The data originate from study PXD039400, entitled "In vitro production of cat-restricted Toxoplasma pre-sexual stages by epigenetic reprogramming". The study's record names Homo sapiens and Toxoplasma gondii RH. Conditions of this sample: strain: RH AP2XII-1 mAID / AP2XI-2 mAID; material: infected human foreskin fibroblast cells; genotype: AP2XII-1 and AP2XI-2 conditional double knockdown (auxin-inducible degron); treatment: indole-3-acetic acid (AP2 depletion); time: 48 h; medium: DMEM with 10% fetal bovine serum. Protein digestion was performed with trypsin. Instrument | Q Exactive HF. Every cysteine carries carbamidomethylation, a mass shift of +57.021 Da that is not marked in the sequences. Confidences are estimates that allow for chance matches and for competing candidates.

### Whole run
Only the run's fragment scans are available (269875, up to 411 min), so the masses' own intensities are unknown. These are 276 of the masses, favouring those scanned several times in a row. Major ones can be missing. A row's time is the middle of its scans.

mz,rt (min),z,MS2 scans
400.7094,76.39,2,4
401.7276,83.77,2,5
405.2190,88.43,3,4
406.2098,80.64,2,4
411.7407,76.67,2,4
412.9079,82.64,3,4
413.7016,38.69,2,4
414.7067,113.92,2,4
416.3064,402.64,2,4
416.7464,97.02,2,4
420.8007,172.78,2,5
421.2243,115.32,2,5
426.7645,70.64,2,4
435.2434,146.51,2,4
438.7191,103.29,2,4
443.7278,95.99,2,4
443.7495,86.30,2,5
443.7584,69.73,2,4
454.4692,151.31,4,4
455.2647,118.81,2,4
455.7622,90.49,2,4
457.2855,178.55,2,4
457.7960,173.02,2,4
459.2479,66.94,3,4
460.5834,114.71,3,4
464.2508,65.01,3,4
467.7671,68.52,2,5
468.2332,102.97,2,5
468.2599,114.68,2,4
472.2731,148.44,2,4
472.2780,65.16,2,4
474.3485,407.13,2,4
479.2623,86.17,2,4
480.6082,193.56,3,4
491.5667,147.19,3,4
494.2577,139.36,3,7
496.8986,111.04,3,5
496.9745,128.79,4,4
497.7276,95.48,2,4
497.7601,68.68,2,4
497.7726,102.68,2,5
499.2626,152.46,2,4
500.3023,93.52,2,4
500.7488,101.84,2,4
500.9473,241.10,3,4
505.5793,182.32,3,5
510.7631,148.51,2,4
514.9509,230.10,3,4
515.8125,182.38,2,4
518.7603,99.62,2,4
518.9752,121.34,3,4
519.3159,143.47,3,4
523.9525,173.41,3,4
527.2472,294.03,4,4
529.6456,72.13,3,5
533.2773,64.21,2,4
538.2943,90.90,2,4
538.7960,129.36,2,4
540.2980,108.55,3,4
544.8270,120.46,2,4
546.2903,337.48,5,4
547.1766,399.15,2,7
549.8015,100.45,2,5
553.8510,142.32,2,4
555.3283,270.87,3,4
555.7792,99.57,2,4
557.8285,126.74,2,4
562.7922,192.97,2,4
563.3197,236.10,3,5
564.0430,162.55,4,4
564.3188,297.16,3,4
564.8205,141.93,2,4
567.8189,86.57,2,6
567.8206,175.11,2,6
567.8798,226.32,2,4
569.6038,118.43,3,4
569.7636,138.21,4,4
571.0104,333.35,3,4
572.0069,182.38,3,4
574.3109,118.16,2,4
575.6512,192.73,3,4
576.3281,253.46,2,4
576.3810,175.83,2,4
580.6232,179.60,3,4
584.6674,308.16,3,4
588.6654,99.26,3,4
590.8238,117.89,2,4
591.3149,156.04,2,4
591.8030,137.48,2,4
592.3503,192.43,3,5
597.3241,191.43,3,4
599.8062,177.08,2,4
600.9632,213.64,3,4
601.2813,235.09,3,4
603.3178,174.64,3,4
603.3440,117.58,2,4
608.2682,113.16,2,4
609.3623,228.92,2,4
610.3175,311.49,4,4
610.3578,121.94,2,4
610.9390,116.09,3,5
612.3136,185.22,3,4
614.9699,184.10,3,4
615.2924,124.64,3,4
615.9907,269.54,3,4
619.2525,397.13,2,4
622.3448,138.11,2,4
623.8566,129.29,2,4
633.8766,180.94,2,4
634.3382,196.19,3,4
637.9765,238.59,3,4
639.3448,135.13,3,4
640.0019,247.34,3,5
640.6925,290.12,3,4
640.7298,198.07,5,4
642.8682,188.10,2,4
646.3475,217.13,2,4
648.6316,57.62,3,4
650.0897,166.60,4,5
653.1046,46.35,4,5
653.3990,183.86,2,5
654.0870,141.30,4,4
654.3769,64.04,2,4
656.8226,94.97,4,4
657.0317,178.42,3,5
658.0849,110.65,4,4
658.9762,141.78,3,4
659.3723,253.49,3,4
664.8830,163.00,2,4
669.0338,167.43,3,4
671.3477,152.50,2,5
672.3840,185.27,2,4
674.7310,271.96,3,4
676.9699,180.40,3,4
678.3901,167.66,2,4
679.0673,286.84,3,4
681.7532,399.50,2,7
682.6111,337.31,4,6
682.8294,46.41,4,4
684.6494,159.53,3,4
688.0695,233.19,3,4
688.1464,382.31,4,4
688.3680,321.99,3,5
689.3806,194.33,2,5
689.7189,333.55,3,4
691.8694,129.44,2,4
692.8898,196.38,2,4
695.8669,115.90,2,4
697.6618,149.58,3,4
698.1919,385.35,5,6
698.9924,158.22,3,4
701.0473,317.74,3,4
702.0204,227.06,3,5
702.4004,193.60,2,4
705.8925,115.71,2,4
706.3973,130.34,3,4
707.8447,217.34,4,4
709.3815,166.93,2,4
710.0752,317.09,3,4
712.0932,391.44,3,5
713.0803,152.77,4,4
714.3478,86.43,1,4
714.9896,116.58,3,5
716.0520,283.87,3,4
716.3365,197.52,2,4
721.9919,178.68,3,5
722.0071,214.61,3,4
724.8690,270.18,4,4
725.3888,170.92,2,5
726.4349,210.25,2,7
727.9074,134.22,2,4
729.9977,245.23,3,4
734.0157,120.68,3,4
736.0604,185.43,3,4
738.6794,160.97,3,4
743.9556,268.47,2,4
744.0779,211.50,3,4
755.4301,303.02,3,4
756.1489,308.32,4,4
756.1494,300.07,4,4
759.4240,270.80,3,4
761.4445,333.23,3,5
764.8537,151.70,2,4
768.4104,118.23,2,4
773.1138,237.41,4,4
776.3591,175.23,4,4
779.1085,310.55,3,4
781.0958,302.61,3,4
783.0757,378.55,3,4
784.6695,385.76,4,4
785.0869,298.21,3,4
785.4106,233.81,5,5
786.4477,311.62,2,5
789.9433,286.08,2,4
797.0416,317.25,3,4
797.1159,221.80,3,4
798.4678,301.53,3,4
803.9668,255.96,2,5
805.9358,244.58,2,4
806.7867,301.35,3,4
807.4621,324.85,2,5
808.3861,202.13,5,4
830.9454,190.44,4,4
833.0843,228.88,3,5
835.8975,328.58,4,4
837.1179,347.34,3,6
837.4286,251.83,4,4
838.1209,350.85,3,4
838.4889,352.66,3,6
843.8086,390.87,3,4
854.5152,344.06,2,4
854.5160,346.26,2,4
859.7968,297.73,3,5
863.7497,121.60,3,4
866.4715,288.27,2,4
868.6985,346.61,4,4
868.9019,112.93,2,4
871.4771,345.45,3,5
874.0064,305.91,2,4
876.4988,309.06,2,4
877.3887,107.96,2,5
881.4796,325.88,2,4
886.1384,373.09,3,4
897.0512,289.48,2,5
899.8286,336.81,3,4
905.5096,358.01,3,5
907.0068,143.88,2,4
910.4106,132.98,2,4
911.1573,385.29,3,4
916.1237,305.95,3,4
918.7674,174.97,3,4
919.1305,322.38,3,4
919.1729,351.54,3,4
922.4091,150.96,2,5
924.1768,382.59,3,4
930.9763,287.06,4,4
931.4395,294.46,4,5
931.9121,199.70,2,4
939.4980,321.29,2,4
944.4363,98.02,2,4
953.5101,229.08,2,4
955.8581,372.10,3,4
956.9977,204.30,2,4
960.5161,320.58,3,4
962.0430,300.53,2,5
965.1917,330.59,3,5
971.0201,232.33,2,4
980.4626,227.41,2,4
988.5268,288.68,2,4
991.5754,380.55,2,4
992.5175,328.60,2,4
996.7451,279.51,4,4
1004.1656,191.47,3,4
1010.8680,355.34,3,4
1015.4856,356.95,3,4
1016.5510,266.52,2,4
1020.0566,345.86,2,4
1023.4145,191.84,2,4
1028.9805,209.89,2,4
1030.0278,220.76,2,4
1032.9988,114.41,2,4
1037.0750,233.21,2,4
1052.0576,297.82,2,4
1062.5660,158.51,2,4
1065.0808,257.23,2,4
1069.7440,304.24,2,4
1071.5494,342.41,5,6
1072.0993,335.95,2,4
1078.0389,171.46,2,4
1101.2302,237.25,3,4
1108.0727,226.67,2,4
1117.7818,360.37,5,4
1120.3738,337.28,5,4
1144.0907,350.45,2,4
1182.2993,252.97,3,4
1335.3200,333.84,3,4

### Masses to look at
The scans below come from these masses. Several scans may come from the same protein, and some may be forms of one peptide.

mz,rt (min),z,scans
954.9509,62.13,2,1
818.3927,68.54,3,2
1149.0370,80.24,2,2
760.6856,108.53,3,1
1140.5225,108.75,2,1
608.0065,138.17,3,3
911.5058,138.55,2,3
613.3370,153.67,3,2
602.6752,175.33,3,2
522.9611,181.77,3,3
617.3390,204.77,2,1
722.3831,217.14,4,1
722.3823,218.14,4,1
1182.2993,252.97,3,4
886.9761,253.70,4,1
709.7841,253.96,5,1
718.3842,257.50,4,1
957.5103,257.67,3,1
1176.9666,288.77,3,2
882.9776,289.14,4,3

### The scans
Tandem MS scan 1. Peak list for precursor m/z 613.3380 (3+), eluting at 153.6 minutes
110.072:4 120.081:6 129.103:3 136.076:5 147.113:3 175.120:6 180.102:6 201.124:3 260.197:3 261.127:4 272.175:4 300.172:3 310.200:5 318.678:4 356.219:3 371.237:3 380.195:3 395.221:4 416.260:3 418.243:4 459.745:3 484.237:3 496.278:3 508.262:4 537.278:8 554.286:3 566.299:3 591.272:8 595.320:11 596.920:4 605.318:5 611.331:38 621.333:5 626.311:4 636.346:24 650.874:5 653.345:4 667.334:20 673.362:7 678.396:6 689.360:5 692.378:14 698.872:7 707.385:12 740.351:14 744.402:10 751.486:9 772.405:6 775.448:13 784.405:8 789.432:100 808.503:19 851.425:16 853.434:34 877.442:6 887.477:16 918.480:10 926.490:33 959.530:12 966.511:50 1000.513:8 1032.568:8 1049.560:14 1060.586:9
Interpretation: HAVASAVAATGLPALVM(+31.99)AR 90%
From: Ribosomal protein RPL4 (TGVEG_309120, A0A125YJY9, Toxoplasma gondii)
Interpreted peaks:
175.12	y1
508.26	y4
621.33	y5
692.38	y6
789.43	y7
395.22	y7²⁺
959.53	y9
1060.59	y10
537.28	b6
636.35	b7
318.68	b7²⁺
707.39	b8
772.41	y7-NH3
918.48	b11-H2O
459.75	b11-H2O²⁺
110.07	H immonium

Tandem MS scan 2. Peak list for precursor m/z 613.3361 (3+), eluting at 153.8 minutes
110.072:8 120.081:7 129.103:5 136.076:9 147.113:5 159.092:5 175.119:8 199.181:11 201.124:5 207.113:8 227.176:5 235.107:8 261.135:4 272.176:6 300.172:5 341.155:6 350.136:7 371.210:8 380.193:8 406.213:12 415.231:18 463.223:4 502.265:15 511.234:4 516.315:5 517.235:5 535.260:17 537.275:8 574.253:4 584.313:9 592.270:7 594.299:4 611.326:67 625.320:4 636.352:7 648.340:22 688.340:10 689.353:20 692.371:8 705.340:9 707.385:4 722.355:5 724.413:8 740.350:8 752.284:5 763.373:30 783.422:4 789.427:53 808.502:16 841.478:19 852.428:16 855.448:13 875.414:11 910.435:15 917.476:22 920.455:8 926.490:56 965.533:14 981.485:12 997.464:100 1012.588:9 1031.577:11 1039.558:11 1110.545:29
Interpretation: HAVASAVAATGLPALVM(+31.99)AR 40%
From: Ribosomal protein RPL4 (TGVEG_309120, A0A125YJY9, Toxoplasma gondii), if the peptide is right
Interpreted peaks:
175.12	y1
692.37	y6
789.43	y7
537.28	b6
636.35	b7
707.39	b8
1031.58	b12-H2O
110.07	H immonium

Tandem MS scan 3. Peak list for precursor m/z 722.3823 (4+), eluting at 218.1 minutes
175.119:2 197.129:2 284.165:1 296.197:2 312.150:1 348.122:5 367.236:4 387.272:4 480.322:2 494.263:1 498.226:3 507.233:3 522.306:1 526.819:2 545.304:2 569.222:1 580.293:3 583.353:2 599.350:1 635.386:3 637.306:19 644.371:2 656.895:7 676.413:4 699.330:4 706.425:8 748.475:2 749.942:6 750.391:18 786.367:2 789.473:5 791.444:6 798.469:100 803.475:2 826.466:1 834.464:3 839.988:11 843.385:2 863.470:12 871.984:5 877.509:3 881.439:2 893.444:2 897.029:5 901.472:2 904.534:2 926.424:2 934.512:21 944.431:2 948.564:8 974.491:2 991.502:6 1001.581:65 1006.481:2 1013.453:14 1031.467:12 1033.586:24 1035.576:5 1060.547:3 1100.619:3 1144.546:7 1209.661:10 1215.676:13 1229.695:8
Interpretation: KPEDGTASGTSLM(+15.99)PSVFLSPLRPDLVR 99%
From: Ribosomal protein RPL4 (TGVEG_309120, A0A125YJY9, Toxoplasma gondii)
Interpreted peaks:
175.12	y1
387.27	y3
599.35	y5
526.82	y9²⁺
583.35	y10²⁺
656.90	y11²⁺
706.43	y12²⁺
749.94	y13²⁺
798.47	y14²⁺
871.98	y15²⁺
699.33	b7
786.37	b8
843.39	b9
944.43	b10
1031.47	b11
1144.55	b12
948.56	y8-NH3
789.47	y14-H2O²⁺
839.99	y15-CH4SO²⁺
863.47	y15-NH3²⁺
926.42	b10-H2O
1013.45	b11-H2O
507.23	b11-H2O²⁺

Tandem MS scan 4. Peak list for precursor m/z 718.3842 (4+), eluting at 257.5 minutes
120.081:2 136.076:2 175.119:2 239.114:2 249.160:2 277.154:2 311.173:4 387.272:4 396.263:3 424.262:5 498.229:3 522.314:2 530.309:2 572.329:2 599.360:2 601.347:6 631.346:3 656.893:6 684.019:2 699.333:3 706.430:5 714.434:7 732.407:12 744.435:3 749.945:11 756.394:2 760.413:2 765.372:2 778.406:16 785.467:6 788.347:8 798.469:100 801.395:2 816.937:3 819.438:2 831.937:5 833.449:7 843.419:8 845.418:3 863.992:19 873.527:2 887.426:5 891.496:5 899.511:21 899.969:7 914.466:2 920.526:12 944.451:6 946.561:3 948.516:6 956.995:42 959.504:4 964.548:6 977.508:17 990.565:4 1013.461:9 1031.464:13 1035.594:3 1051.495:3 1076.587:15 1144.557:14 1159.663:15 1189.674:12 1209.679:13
Relative to scan 3, this peptide measures about 15.99 Da lighter. Shared peaks include scan 3's b12, y1, y3, y5, y11²⁺, y12²⁺, y13²⁺ and y14²⁺. Shifted by that mass, divided by the ion's charge: scan 3's y15²⁺ to 863.99.
Interpretation: KPEDGTASGTSLMPSVFLSPLRPDLVR 90%
From: Ribosomal protein RPL4 (TGVEG_309120, A0A125YJY9, Toxoplasma gondii)
Interpreted peaks:
175.12	y1
387.27	y3
599.36	y5
656.89	y11²⁺
706.43	y12²⁺
749.95	y13²⁺
798.47	y14²⁺
863.99	y15²⁺
920.53	y16²⁺
699.33	b7
944.45	b10
1031.46	b11
1144.56	b12
1035.59	y9-NH3
1013.46	b11-H2O
631.35	internal PSVFLS
120.08	F immonium

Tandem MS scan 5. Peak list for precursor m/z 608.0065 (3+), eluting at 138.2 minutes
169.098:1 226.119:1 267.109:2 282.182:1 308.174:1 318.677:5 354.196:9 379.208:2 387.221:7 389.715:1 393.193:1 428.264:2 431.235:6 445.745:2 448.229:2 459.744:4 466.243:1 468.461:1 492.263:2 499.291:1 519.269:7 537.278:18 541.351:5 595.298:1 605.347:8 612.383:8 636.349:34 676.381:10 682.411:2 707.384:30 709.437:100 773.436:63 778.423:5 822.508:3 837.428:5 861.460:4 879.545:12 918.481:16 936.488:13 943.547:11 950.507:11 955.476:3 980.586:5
Relative to scan 1, the neutral mass is about 15.99 Da lighter. Recurring here: scan 1's b6, b7, b7²⁺ and b8. Moved by the same mass, divided by the ion's charge: scan 1's y4 to 492.26, y5 to 605.35, y6 to 676.38, y7 to 773.44, y7²⁺ to 387.22.
Interpretation: HAVASAVAATGLPALVM(+15.99)AR 99%
From: Ribosomal protein RPL4 (TGVEG_309120, A0A125YJY9, Toxoplasma gondii)
Interpreted peaks:
393.19	y3
492.26	y4
605.35	y5
676.38	y6
773.44	y7
387.22	y7²⁺
943.55	y9
308.17	b3
379.21	b4
466.24	b5
537.28	b6
636.35	b7
318.68	b7²⁺
707.38	b8
354.20	b8²⁺
778.42	b9
389.72	b9²⁺
936.49	b11
428.26	y4-CH4SO
541.35	y5-CH4SO
612.38	y6-CH4SO
709.44	y7-CH4SO
879.55	y9-CH4SO
980.59	y10-CH4SO
448.23	b5-H2O
519.27	b6-H2O
861.46	b10-H2O
431.24	b10-H2O²⁺
918.48	b11-H2O
459.74	b11-H2O²⁺
169.10	internal PA
282.18	internal LPA

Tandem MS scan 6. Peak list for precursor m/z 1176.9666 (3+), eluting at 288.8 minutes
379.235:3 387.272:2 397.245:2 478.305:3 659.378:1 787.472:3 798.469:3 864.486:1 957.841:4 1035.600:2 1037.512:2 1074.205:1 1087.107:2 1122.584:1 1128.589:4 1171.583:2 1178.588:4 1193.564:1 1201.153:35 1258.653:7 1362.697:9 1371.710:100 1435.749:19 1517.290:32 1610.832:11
Interpretation: PLVSVYKPEDGTASGTSLMPSVFLSPLRPDLVR 90%
From: Ribosomal protein RPL4 (TGVEG_309120, A0A125YJY9, Toxoplasma gondii)
Interpreted peaks:
387.27	y3
798.47	y14²⁺
1201.15	y23²⁺
1258.65	y24²⁺
1371.71	y26²⁺
1435.75	y27²⁺
1517.29	y28²⁺
397.25	b4
659.38	b6
787.47	b7
1128.59	b10
1035.60	y9-NH3
1362.70	y26-H2O²⁺
379.24	b4-H2O
478.31	b5-H2O

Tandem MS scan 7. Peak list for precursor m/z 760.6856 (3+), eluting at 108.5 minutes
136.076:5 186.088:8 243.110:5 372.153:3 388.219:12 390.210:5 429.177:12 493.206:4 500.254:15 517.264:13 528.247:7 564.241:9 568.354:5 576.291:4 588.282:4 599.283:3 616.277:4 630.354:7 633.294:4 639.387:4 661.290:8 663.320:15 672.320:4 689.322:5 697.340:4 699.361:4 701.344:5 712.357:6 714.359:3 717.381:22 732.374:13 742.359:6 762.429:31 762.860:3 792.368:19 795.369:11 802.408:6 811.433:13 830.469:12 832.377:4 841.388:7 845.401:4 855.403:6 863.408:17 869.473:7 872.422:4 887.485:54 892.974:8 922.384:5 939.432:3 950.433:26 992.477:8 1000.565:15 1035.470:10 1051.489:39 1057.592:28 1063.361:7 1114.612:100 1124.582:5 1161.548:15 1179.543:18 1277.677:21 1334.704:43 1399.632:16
Interpretation: (-17.03)-QPYGVAPNAGYQTSAESWGTGR 99%
From: Ribosomal protein RPL4 (TGVEG_309120, A0A125YJY9, Toxoplasma gondii)
Interpreted peaks:
390.21	y4
576.29	y5
663.32	y6
792.37	y7
863.41	y8
950.43	y9
1051.49	y10
1179.54	y11
1399.63	y13
841.39	y16²⁺
372.15	b3
429.18	b4
528.25	b5
599.28	b6
845.40	y8-H2O
1161.55	y11-H2O
832.38	y16-H2O²⁺
500.25	a5
243.11	internal NAG
136.08	Y immonium

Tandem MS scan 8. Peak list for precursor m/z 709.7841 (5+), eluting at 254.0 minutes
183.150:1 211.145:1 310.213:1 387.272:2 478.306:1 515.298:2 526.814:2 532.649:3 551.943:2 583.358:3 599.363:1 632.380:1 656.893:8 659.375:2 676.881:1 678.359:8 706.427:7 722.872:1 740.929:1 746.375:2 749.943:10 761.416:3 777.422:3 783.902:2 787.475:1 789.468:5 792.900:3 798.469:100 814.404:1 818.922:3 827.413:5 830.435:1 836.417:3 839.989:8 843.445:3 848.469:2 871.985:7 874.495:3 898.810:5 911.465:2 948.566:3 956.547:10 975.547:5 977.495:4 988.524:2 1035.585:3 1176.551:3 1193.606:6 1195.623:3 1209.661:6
Against scan 6, the neutral mass is about 16.01 Da heavier. Shared peaks include that scan's b6, b7, y3 and y14²⁺.
Interpretation: PLVSVYKPEDGTASGTSLM(+15.99)PSVFLSPLRPDLVR 90%
From: Ribosomal protein RPL4 (TGVEG_309120, A0A125YJY9, Toxoplasma gondii)
Interpreted peaks:
387.27	y3
526.81	y9²⁺
583.36	y10²⁺
656.89	y11²⁺
706.43	y12²⁺
749.94	y13²⁺
798.47	y14²⁺
532.65	y14³⁺
871.99	y15²⁺
211.15	b2
310.21	b3
659.38	b6
787.48	b7
722.87	b14²⁺
948.57	y8-NH3
789.47	y14-H2O²⁺
839.99	y15-CH4SO²⁺
478.31	b5-H2O
792.90	b16-H2O²⁺
836.42	b17-H2O²⁺
183.15	a2

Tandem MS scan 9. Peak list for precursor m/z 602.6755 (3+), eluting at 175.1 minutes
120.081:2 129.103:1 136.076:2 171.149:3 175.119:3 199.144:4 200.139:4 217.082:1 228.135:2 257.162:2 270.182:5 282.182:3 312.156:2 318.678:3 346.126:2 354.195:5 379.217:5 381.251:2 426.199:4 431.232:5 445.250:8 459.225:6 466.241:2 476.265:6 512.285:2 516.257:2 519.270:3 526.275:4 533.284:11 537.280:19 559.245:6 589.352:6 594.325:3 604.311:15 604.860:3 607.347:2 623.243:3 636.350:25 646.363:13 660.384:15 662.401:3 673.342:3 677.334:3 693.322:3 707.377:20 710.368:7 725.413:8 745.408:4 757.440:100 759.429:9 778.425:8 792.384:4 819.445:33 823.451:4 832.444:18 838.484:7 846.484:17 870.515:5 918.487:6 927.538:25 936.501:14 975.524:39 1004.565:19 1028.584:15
Relative to scan 5, this peptide measures about 15.99 Da lighter. Recurring here: scan 5's b5, b6, b7, b7²⁺, b8, b8²⁺, b9 and b11. Moved by the same mass, divided by the ion's charge: scan 5's y4 to 476.27, y5 to 589.35, y6 to 660.38, y7 to 757.44, y7²⁺ to 379.22.
Interpretation: HAVASAVAATGLPALVMAR 99%
From: Ribosomal protein RPL4 (TGVEG_309120, A0A125YJY9, Toxoplasma gondii)
Interpreted peaks:
175.12	y1
476.27	y4
589.35	y5
660.38	y6
757.44	y7
379.22	y7²⁺
870.52	y8
927.54	y9
1028.58	y10
466.24	b5
537.28	b6
636.35	b7
318.68	b7²⁺
707.38	b8
354.20	b8²⁺
778.43	b9
936.50	b11
519.27	b6-H2O
431.23	b10-H2O²⁺
918.49	b11-H2O
282.18	internal LPA
381.25	internal PALV

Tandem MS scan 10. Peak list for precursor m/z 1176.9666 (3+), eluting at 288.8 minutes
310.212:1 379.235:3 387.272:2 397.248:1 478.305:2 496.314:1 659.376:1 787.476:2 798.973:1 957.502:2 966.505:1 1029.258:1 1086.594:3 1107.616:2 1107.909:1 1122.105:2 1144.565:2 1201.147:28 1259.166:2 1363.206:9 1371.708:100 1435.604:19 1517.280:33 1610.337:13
The same precursor as scan 6 and at about the same time. The peaks in common include that scan's b4, b6, b7, y3, y23²⁺, y26²⁺ and y28²⁺.
Interpretation: PLVSVYKPEDGTASGTSLMPSVFLSPLRPDLVR 90%
From: Ribosomal protein RPL4 (TGVEG_309120, A0A125YJY9, Toxoplasma gondii)
Interpreted peaks:
387.27	y3
1086.59	y20²⁺
1122.11	y21²⁺
1201.15	y23²⁺
1371.71	y26²⁺
1517.28	y28²⁺
1610.34	y30²⁺
310.21	b3
397.25	b4
496.31	b5
659.38	b6
787.48	b7
1363.21	y26-NH3²⁺
379.24	b4-H2O
478.31	b5-H2O

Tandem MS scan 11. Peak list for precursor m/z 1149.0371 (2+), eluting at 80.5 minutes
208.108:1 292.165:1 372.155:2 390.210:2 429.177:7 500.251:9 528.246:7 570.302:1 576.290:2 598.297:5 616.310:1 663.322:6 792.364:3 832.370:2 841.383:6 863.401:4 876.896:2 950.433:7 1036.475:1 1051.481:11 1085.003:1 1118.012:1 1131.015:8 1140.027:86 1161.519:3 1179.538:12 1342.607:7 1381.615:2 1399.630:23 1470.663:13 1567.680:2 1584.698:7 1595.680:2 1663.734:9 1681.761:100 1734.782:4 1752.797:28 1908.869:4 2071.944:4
Relative to scan 7, the neutral mass is about 17.02 Da heavier. The peaks in common include that scan's y6, y7, y8, y9, y10, y11, y13 and y16²⁺. Shifted by that mass: that scan's b6 to 616.31.
Interpretation: QPYGVAPNAGYQTSAESWGTGR 99%
From: Ribosomal protein RPL4 (TGVEG_309120, A0A125YJY9, Toxoplasma gondii)
Interpreted peaks:
390.21	y4
576.29	y5
663.32	y6
792.36	y7
863.40	y8
950.43	y9
1051.48	y10
1179.54	y11
1342.61	y12
1399.63	y13
1470.66	y14
1584.70	y15
1681.76	y16
841.38	y16²⁺
1752.80	y17
876.90	y17²⁺
1908.87	y19
2071.94	y20
1036.48	y20²⁺
1085.00	y21²⁺
616.31	b6
1161.52	y11-H2O
1381.62	y13-H2O
1567.68	y15-NH3
1663.73	y16-H2O
832.37	y16-H2O²⁺
1734.78	y17-H2O
208.11	b2-H2O
372.16	b3-NH3
429.18	b4-NH3
528.25	b5-NH3
598.30	b6-H2O
1140.03	prec-H2O²⁺

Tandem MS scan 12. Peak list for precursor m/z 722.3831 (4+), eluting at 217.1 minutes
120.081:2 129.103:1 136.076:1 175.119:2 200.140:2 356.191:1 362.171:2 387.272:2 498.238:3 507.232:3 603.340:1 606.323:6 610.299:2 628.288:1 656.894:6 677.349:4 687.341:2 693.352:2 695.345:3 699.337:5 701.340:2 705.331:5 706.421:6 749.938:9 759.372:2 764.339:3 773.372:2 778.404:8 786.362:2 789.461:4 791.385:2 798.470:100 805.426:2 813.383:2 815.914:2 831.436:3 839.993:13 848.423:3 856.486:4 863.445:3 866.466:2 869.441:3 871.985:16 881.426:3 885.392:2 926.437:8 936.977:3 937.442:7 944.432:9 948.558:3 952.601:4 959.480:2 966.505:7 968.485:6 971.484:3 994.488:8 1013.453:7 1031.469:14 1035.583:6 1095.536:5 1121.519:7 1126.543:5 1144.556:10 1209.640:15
Same precursor as scan 3. Shared peaks include scan 3's b12, y1, y3, y11²⁺, y12²⁺, y13²⁺, y14²⁺ and y15²⁺.
Interpretation: KPEDGTASGTSLM(+15.99)PSVFLSPLRPDLVR 90%
From: Ribosomal protein RPL4 (TGVEG_309120, A0A125YJY9, Toxoplasma gondii)
Interpreted peaks:
175.12	y1
387.27	y3
656.89	y11²⁺
706.42	y12²⁺
749.94	y13²⁺
798.47	y14²⁺
871.99	y15²⁺
628.29	b6
699.34	b7
786.36	b8
944.43	b10
1031.47	b11
1144.56	b12
948.56	y8-NH3
1035.58	y9-NH3
789.46	y14-H2O²⁺
926.44	b10-H2O
1013.45	b11-H2O
507.23	b11-H2O²⁺
1126.54	b12-H2O
120.08	F immonium

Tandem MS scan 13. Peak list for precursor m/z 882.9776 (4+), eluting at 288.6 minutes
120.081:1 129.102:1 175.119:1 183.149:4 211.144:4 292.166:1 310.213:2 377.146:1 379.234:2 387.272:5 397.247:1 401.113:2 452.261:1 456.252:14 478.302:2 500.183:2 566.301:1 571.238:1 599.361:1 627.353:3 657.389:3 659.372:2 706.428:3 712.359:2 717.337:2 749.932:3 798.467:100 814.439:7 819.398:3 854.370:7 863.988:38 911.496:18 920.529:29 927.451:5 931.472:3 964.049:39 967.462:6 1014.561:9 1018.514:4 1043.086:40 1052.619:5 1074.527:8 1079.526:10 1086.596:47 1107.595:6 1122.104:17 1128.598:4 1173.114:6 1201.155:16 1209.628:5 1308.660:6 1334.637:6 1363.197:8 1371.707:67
Same neutral mass as scan 6, at another charge and at about the same time. The peaks in common include scan 6's b4, b6, b10, y3, y14²⁺, y23²⁺ and y26²⁺.
Interpretation: PLVSVYKPEDGTASGTSLMPSVFLSPLRPDLVR 99%
From: Ribosomal protein RPL4 (TGVEG_309120, A0A125YJY9, Toxoplasma gondii)
Interpreted peaks:
175.12	y1
387.27	y3
599.36	y5
1052.62	y9
706.43	y12²⁺
749.93	y13²⁺
798.47	y14²⁺
863.99	y15²⁺
920.53	y16²⁺
964.05	y17²⁺
1014.56	y18²⁺
1043.09	y19²⁺
1086.60	y20²⁺
1122.10	y21²⁺
1201.16	y23²⁺
1371.71	y26²⁺
211.14	b2
310.21	b3
397.25	b4
659.37	b6
1128.60	b10
1363.20	y26-NH3²⁺
379.23	b4-H2O
478.30	b5-H2O
183.15	a2
292.17	internal YK
571.24	internal PEDGTA
120.08	F immonium

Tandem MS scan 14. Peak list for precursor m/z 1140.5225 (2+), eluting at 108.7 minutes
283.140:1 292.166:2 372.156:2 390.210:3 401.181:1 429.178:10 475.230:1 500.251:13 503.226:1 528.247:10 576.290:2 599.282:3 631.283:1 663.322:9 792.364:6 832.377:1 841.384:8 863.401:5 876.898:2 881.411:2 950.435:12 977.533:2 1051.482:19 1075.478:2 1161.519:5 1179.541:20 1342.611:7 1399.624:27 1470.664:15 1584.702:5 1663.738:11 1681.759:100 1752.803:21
The same neutral mass as scan 7, at another charge and at about the same time. Recurring here: that scan's y6, y7, y8, y9, y10, y11, y13 and y16²⁺.
Interpretation: (-17.03)-QPYGVAPNAGYQTSAESWGTGR 99%
From: Ribosomal protein RPL4 (TGVEG_309120, A0A125YJY9, Toxoplasma gondii)
Interpreted peaks:
390.21	y4
576.29	y5
663.32	y6
792.36	y7
863.40	y8
950.44	y9
1051.48	y10
1179.54	y11
1342.61	y12
1399.62	y13
1470.66	y14
1584.70	y15
1681.76	y16
841.38	y16²⁺
1752.80	y17
876.90	y17²⁺
372.16	b3
429.18	b4
528.25	b5
599.28	b6
881.41	b9
1663.74	y16-H2O
832.38	y16-H2O²⁺
401.18	a4
500.25	a5
283.14	internal APN
503.23	internal PNAGY
631.28	internal PNAGYQ

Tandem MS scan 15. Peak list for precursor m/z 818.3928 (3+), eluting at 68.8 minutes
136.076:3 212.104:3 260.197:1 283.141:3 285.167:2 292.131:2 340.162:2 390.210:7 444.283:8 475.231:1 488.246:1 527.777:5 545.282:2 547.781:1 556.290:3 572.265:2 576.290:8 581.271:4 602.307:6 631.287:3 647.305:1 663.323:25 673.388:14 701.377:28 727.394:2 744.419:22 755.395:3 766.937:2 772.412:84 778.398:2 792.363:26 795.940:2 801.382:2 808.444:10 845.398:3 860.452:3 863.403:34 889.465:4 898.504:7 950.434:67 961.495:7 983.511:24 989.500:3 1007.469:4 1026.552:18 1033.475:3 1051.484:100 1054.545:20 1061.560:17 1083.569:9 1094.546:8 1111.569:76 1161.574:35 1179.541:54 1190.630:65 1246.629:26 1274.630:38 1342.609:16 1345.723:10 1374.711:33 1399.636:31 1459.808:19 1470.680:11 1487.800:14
Compared with scan 11, this peptide measures about 156.10 Da heavier. Shared peaks include that scan's y7, y8, y9, y10, y11, y12, y13 and y14. Moved by the same mass: scan 11's b6 to 772.41 (b7 here).
Interpretation: RQPYGVAPNAGYQTSAESWGTGR 99%
From: Ribosomal protein RPL4 (TGVEG_309120, A0A125YJY9, Toxoplasma gondii)
Interpreted peaks:
390.21	y4
576.29	y5
663.32	y6
792.36	y7
863.40	y8
950.43	y9
1051.48	y10
1179.54	y11
1342.61	y12
1399.64	y13
1470.68	y14
285.17	b2
545.28	b4
602.31	b5
701.38	b6
772.41	b7
983.51	b9
1054.55	b10
527.78	b10²⁺
1111.57	b11
556.29	b11²⁺
1274.63	b12
845.40	y8-H2O
1033.48	y10-H2O
581.27	y11-H2O²⁺
755.40	b7-NH3
1094.55	b11-NH3
547.78	b11-NH3²⁺
744.42	a7
1026.55	a10
1083.57	a11
1246.63	a12
212.10	internal PN
283.14	internal APN
292.13	internal YQ
340.16	internal PNAG
631.29	internal PNAGYQ
136.08	Y immonium

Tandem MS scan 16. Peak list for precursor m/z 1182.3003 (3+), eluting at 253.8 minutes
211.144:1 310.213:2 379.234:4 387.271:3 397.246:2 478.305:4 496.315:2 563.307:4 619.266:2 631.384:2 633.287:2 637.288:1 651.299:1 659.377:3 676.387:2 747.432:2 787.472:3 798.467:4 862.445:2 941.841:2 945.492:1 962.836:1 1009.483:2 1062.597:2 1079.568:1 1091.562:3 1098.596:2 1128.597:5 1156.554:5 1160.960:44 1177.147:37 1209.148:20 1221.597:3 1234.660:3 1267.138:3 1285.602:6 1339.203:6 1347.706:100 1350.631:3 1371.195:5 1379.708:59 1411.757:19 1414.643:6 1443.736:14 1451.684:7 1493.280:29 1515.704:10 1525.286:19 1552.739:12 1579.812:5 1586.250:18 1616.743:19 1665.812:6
The same neutral mass as scan 8, at another charge and at about the same time. Shared peaks include that scan's b2, b3, b6, b7, y3 and y14²⁺.
Interpretation: PLVSVYKPEDGTASGTSLM(+15.99)PSVFLSPLRPDLVR 90%
From: Ribosomal protein RPL4 (TGVEG_309120, A0A125YJY9, Toxoplasma gondii)
Interpreted peaks:
387.27	y3
798.47	y14²⁺
1209.15	y23²⁺
1379.71	y26²⁺
1525.29	y28²⁺
211.14	b2
310.21	b3
397.25	b4
496.32	b5
659.38	b6
787.47	b7
1128.60	b10
1579.81	b30²⁺
1177.15	y23-CH4SO²⁺
1347.71	y26-CH4SO²⁺
1371.20	y26-NH3²⁺
1493.28	y28-CH4SO²⁺
379.23	b4-H2O
478.31	b5-H2O
631.38	a6
1160.96	prec-CH4SO³⁺

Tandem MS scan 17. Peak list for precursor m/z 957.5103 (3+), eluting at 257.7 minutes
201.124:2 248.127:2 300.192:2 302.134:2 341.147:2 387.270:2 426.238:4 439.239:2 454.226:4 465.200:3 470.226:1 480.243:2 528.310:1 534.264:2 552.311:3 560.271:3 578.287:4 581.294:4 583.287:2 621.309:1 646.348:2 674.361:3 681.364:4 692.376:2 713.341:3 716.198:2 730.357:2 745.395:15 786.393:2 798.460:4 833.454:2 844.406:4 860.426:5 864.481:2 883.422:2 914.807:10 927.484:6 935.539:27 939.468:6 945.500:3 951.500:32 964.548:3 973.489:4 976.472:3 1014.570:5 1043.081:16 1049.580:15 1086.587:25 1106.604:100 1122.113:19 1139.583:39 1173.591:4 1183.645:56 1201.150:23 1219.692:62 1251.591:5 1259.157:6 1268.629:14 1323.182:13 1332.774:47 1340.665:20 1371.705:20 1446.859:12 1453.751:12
Against scan 6, this peptide measures about 658.37 Da lighter. Recurring here: that scan's y3, y14²⁺, y23²⁺ and y26²⁺. Moved by the same mass: scan 6's b10 to 470.23 (b4 here).
Interpretation: KPEDGTASGTSLMPSVFLSPLRPDLVR 90%
From: Ribosomal protein RPL4 (TGVEG_309120, A0A125YJY9, Toxoplasma gondii)
Interpreted peaks:
387.27	y3
798.46	y14²⁺
1014.57	y18²⁺
1043.08	y19²⁺
1086.59	y20²⁺
1122.11	y21²⁺
1201.15	y23²⁺
1323.18	y25²⁺
1371.71	y26²⁺
914.81	y26³⁺
470.23	b4
844.41	b17-H2O²⁺
951.50	prec-H2O³⁺

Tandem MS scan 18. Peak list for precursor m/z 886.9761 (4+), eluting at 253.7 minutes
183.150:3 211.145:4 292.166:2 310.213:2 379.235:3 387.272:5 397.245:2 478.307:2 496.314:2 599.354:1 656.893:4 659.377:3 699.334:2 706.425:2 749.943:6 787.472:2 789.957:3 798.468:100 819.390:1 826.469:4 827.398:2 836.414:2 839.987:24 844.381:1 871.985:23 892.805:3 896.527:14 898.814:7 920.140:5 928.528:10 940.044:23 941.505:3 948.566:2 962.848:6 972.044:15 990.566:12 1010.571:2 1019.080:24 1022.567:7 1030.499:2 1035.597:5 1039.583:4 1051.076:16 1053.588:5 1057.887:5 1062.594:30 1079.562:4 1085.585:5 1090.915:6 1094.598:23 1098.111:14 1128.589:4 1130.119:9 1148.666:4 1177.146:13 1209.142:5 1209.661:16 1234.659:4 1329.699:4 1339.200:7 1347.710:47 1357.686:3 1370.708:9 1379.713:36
Same neutral mass as scan 16, at another charge and at about the same time. Recurring here: that scan's b5, b6, b7, b10, y3, y14²⁺, y23²⁺ and y26²⁺.
Interpretation: PLVSVYKPEDGTASGTSLM(+15.99)PSVFLSPLRPDLVR 99%
From: Ribosomal protein RPL4 (TGVEG_309120, A0A125YJY9, Toxoplasma gondii)
Interpreted peaks:
387.27	y3
599.35	y5
656.89	y11²⁺
706.43	y12²⁺
749.94	y13²⁺
798.47	y14²⁺
871.99	y15²⁺
928.53	y16²⁺
972.04	y17²⁺
1022.57	y18²⁺
1051.08	y19²⁺
1094.60	y20²⁺
1130.12	y21²⁺
1209.14	y23²⁺
1379.71	y26²⁺
920.14	y26³⁺
962.85	y27³⁺
211.15	b2
310.21	b3
397.25	b4
496.31	b5
659.38	b6
787.47	b7
1128.59	b10
948.57	y8-NH3
1035.60	y9-NH3
789.96	y14-NH3²⁺
839.99	y15-CH4SO²⁺
896.53	y16-CH4SO²⁺
940.04	y17-CH4SO²⁺
990.57	y18-CH4SO²⁺
1019.08	y19-CH4SO²⁺
1062.59	y20-CH4SO²⁺
1085.59	y20-H2O²⁺
1098.11	y21-CH4SO²⁺
1177.15	y23-CH4SO²⁺
1347.71	y26-CH4SO²⁺
1370.71	y26-H2O²⁺
379.24	b4-H2O
478.31	b5-H2O
836.41	b17-H2O²⁺
183.15	a2
292.17	internal YK

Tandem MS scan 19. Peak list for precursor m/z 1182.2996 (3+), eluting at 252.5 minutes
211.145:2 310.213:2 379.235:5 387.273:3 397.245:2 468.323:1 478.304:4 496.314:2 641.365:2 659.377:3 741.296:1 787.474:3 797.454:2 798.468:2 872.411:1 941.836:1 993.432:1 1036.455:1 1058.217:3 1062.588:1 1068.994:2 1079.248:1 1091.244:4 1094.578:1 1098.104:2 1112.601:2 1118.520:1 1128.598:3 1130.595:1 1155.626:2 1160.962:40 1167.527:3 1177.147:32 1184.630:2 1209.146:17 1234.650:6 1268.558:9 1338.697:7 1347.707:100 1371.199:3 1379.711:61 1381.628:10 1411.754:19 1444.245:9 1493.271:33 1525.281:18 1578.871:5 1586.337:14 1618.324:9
Same neutral mass as scan 18, at another charge. Recurring here: that scan's b5, b6, b7, b10, y3, y14²⁺, y23²⁺ and y26²⁺.
Interpretation: PLVSVYKPEDGTASGTSLM(+15.99)PSVFLSPLRPDLVR 90%
From: Ribosomal protein RPL4 (TGVEG_309120, A0A125YJY9, Toxoplasma gondii)
Interpreted peaks:
387.27	y3
798.47	y14²⁺
1209.15	y23²⁺
1379.71	y26²⁺
1525.28	y28²⁺
211.15	b2
310.21	b3
397.25	b4
496.31	b5
659.38	b6
787.47	b7
1128.60	b10
1177.15	y23-CH4SO²⁺
1347.71	y26-CH4SO²⁺
1371.20	y26-NH3²⁺
379.24	b4-H2O
478.30	b5-H2O
641.37	b6-H2O
468.32	a5
1160.96	prec-CH4SO³⁺

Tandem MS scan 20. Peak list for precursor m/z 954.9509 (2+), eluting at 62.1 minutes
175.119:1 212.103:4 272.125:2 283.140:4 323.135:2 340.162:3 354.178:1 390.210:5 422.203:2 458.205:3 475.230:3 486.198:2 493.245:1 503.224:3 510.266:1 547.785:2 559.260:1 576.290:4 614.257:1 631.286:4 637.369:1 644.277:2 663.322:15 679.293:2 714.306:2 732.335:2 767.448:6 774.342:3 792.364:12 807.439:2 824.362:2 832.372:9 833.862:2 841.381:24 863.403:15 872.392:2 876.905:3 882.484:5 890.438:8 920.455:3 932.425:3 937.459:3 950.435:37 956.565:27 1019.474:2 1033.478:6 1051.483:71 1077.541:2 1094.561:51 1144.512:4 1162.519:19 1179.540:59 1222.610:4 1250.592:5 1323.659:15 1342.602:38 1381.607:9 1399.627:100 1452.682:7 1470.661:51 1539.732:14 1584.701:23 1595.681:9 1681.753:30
Compared with scan 11, the neutral mass is about 388.17 Da lighter. Recurring here: that scan's y11, y12, y13, y14, y15, y16, y16²⁺ and y17²⁺.
Interpretation: GVAPNAGYQTSAESWGTGR 99%
From: Ribosomal protein RPL4 (TGVEG_309120, A0A125YJY9, Toxoplasma gondii)
Interpreted peaks:
175.12	y1
390.21	y4
576.29	y5
663.32	y6
792.36	y7
863.40	y8
950.44	y9
1051.48	y10
1179.54	y11
1342.60	y12
1399.63	y13
1470.66	y14
1584.70	y15
1681.75	y16
841.38	y16²⁺
876.91	y17²⁺
510.27	b6
559.26	y5-NH3
932.43	y9-H2O
1033.48	y10-H2O
1162.52	y11-NH3
1381.61	y13-H2O
832.37	y16-H2O²⁺
422.20	b5-NH3
493.25	b6-NH3
212.10	internal PN
283.14	internal APN
340.16	internal PNAG
354.18	internal APNA
503.22	internal PNAGY
631.29	internal PNAGYQ

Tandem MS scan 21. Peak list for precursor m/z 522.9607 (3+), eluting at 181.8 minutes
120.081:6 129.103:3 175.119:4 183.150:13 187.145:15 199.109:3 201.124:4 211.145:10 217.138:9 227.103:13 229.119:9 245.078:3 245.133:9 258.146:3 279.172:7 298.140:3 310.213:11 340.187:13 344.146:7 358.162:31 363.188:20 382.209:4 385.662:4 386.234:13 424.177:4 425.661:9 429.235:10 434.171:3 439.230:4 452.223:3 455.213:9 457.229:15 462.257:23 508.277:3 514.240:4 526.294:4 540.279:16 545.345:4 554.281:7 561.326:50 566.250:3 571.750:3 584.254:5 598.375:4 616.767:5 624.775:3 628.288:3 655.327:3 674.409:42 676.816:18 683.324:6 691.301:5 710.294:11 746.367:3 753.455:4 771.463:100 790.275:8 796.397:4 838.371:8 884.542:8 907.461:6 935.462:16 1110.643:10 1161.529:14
Interpretation: IDEVPELPLVVSEK 99%
From: Ribosomal protein RPL4 (TGVEG_309120, A0A125YJY9, Toxoplasma gondii)
Interpreted peaks:
363.19	y3
462.26	y4
561.33	y5
674.41	y6
771.46	y7
386.23	y7²⁺
884.54	y8
1110.64	y10
229.12	b2
358.16	b3
457.23	b4
554.28	b5
683.32	b6
129.10	y1-H2O
258.15	y2-H2O
753.46	y7-H2O
201.12	a2
429.24	a4
655.33	a6
183.15	internal LP-CO
199.11	internal PE-CO
211.15	internal LP
227.10	internal PE
245.08	internal DE
310.21	internal PLV
340.19	internal PEL
344.15	internal DEV
455.21	internal EVPE

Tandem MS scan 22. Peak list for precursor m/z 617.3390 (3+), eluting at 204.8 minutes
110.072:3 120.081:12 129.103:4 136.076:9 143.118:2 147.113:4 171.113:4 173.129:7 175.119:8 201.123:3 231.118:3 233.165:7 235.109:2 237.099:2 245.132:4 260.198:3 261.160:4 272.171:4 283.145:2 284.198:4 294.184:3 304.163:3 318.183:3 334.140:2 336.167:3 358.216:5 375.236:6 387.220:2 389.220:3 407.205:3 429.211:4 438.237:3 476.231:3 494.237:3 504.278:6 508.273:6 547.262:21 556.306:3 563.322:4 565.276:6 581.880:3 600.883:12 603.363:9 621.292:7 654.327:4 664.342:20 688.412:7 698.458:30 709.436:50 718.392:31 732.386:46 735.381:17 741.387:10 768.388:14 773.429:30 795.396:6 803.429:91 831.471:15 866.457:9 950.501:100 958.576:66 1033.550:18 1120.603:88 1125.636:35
Interpretation: (+27.99)-HAVASAVAATGLPALVM(+15.99)AR 40%
From: Ribosomal protein RPL4 (TGVEG_309120, A0A125YJY9, Toxoplasma gondii), if the peptide is right
Interpreted peaks:
175.12	y1
773.43	y7
387.22	y7²⁺
237.10	b2
336.17	b3
407.21	b4
494.24	b5
565.28	b6
283.15	b6²⁺
664.34	b7
735.38	b8
709.44	y7-CH4SO
476.23	b5-H2O
547.26	b6-H2O
110.07	H immonium

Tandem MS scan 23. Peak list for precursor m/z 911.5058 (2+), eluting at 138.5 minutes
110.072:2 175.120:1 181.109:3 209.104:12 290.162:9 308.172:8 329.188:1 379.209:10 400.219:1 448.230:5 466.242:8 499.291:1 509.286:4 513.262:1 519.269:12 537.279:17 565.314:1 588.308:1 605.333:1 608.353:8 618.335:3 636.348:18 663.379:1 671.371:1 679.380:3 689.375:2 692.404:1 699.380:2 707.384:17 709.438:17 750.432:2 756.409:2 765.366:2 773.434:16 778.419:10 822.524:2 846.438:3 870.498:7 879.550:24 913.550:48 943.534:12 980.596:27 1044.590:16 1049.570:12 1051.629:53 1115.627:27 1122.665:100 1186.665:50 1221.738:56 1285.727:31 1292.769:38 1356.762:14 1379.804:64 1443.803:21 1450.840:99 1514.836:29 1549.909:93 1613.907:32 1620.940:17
Same neutral mass as scan 5, in a different charge state and at about the same time. Shared peaks include that scan's b4, b5, b6, b7, b8, b9, y7 and y9.
Interpretation: HAVASAVAATGLPALVM(+15.99)AR 99%
From: Ribosomal protein RPL4 (TGVEG_309120, A0A125YJY9, Toxoplasma gondii)
Interpreted peaks:
175.12	y1
773.43	y7
943.53	y9
1044.59	y10
1115.63	y11
1186.67	y12
1285.73	y13
1356.76	y14
1443.80	y15
1514.84	y16
1613.91	y17
209.10	b2
308.17	b3
379.21	b4
466.24	b5
537.28	b6
636.35	b7
707.38	b8
778.42	b9
1049.57	b12
709.44	y7-CH4SO
756.41	y7-NH3
822.52	y8-CH4SO
1051.63	y11-CH4SO
1122.67	y12-CH4SO
1221.74	y13-CH4SO
1292.77	y14-CH4SO
1379.80	y15-CH4SO
1450.84	y16-CH4SO
1549.91	y17-CH4SO
1620.94	y18-CH4SO
290.16	b3-H2O
448.23	b5-H2O
519.27	b6-H2O
618.34	b7-H2O
689.38	b8-H2O
181.11	a2
509.29	a6
608.35	a7
750.43	a9
110.07	H immonium

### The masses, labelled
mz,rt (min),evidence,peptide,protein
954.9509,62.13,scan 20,GVAPNAGYQTSAESWGTGR,Ribosomal protein RPL4 (A0A125YJY9)
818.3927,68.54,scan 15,RQPYGVAPNAGYQTSAESWGTGR,Ribosomal protein RPL4 (A0A125YJY9)
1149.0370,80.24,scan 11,QPYGVAPNAGYQTSAESWGTGR,Ribosomal protein RPL4 (A0A125YJY9)
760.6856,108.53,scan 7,(-17.03)-QPYGVAPNAGYQTSAESWGTGR,Ribosomal protein RPL4 (A0A125YJY9)
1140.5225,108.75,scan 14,(-17.03)-QPYGVAPNAGYQTSAESWGTGR,Ribosomal protein RPL4 (A0A125YJY9)
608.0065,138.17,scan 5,HAVASAVAATGLPALVM(+15.99)AR,Ribosomal protein RPL4 (A0A125YJY9)
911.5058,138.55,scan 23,HAVASAVAATGLPALVM(+15.99)AR,Ribosomal protein RPL4 (A0A125YJY9)
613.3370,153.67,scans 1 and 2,HAVASAVAATGLPALVM(+31.99)AR,Ribosomal protein RPL4 (A0A125YJY9)
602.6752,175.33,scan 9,HAVASAVAATGLPALVMAR,Ribosomal protein RPL4 (A0A125YJY9)
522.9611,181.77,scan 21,IDEVPELPLVVSEK,Ribosomal protein RPL4 (A0A125YJY9)
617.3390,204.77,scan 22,(+27.99)-HAVASAVAATGLPALVM(+15.99)AR (only a guess),"Ribosomal protein RPL4 (A0A125YJY9), if the peptide is right"
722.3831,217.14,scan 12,KPEDGTASGTSLM(+15.99)PSVFLSPLRPDLVR,Ribosomal protein RPL4 (A0A125YJY9)
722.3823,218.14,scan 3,KPEDGTASGTSLM(+15.99)PSVFLSPLRPDLVR,Ribosomal protein RPL4 (A0A125YJY9)
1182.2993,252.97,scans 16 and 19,PLVSVYKPEDGTASGTSLM(+15.99)PSVFLSPLRPDLVR,Ribosomal protein RPL4 (A0A125YJY9)
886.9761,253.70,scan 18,PLVSVYKPEDGTASGTSLM(+15.99)PSVFLSPLRPDLVR,Ribosomal protein RPL4 (A0A125YJY9)
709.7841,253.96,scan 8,PLVSVYKPEDGTASGTSLM(+15.99)PSVFLSPLRPDLVR,Ribosomal protein RPL4 (A0A125YJY9)
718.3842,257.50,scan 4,KPEDGTASGTSLMPSVFLSPLRPDLVR,Ribosomal protein RPL4 (A0A125YJY9)
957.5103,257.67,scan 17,KPEDGTASGTSLMPSVFLSPLRPDLVR,Ribosomal protein RPL4 (A0A125YJY9)
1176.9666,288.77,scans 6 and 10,PLVSVYKPEDGTASGTSLMPSVFLSPLRPDLVR,Ribosomal protein RPL4 (A0A125YJY9)
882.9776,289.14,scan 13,PLVSVYKPEDGTASGTSLMPSVFLSPLRPDLVR,Ribosomal protein RPL4 (A0A125YJY9)

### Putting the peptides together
- Scans 1, 3, 4, 5, 6, 7, 8, 9, 10, 11, 12, 13, 14, 15, 16, 17, 18, 19, 20, 21 and 23: 7 peptides of Ribosomal protein RPL4 (TGVEG_309120, A0A125YJY9, Toxoplasma gondii). These scans cover residues 38-70, 81-103, 154-172 and 176-189 of its 448 residues. Scans 2 and 22 may belong here too.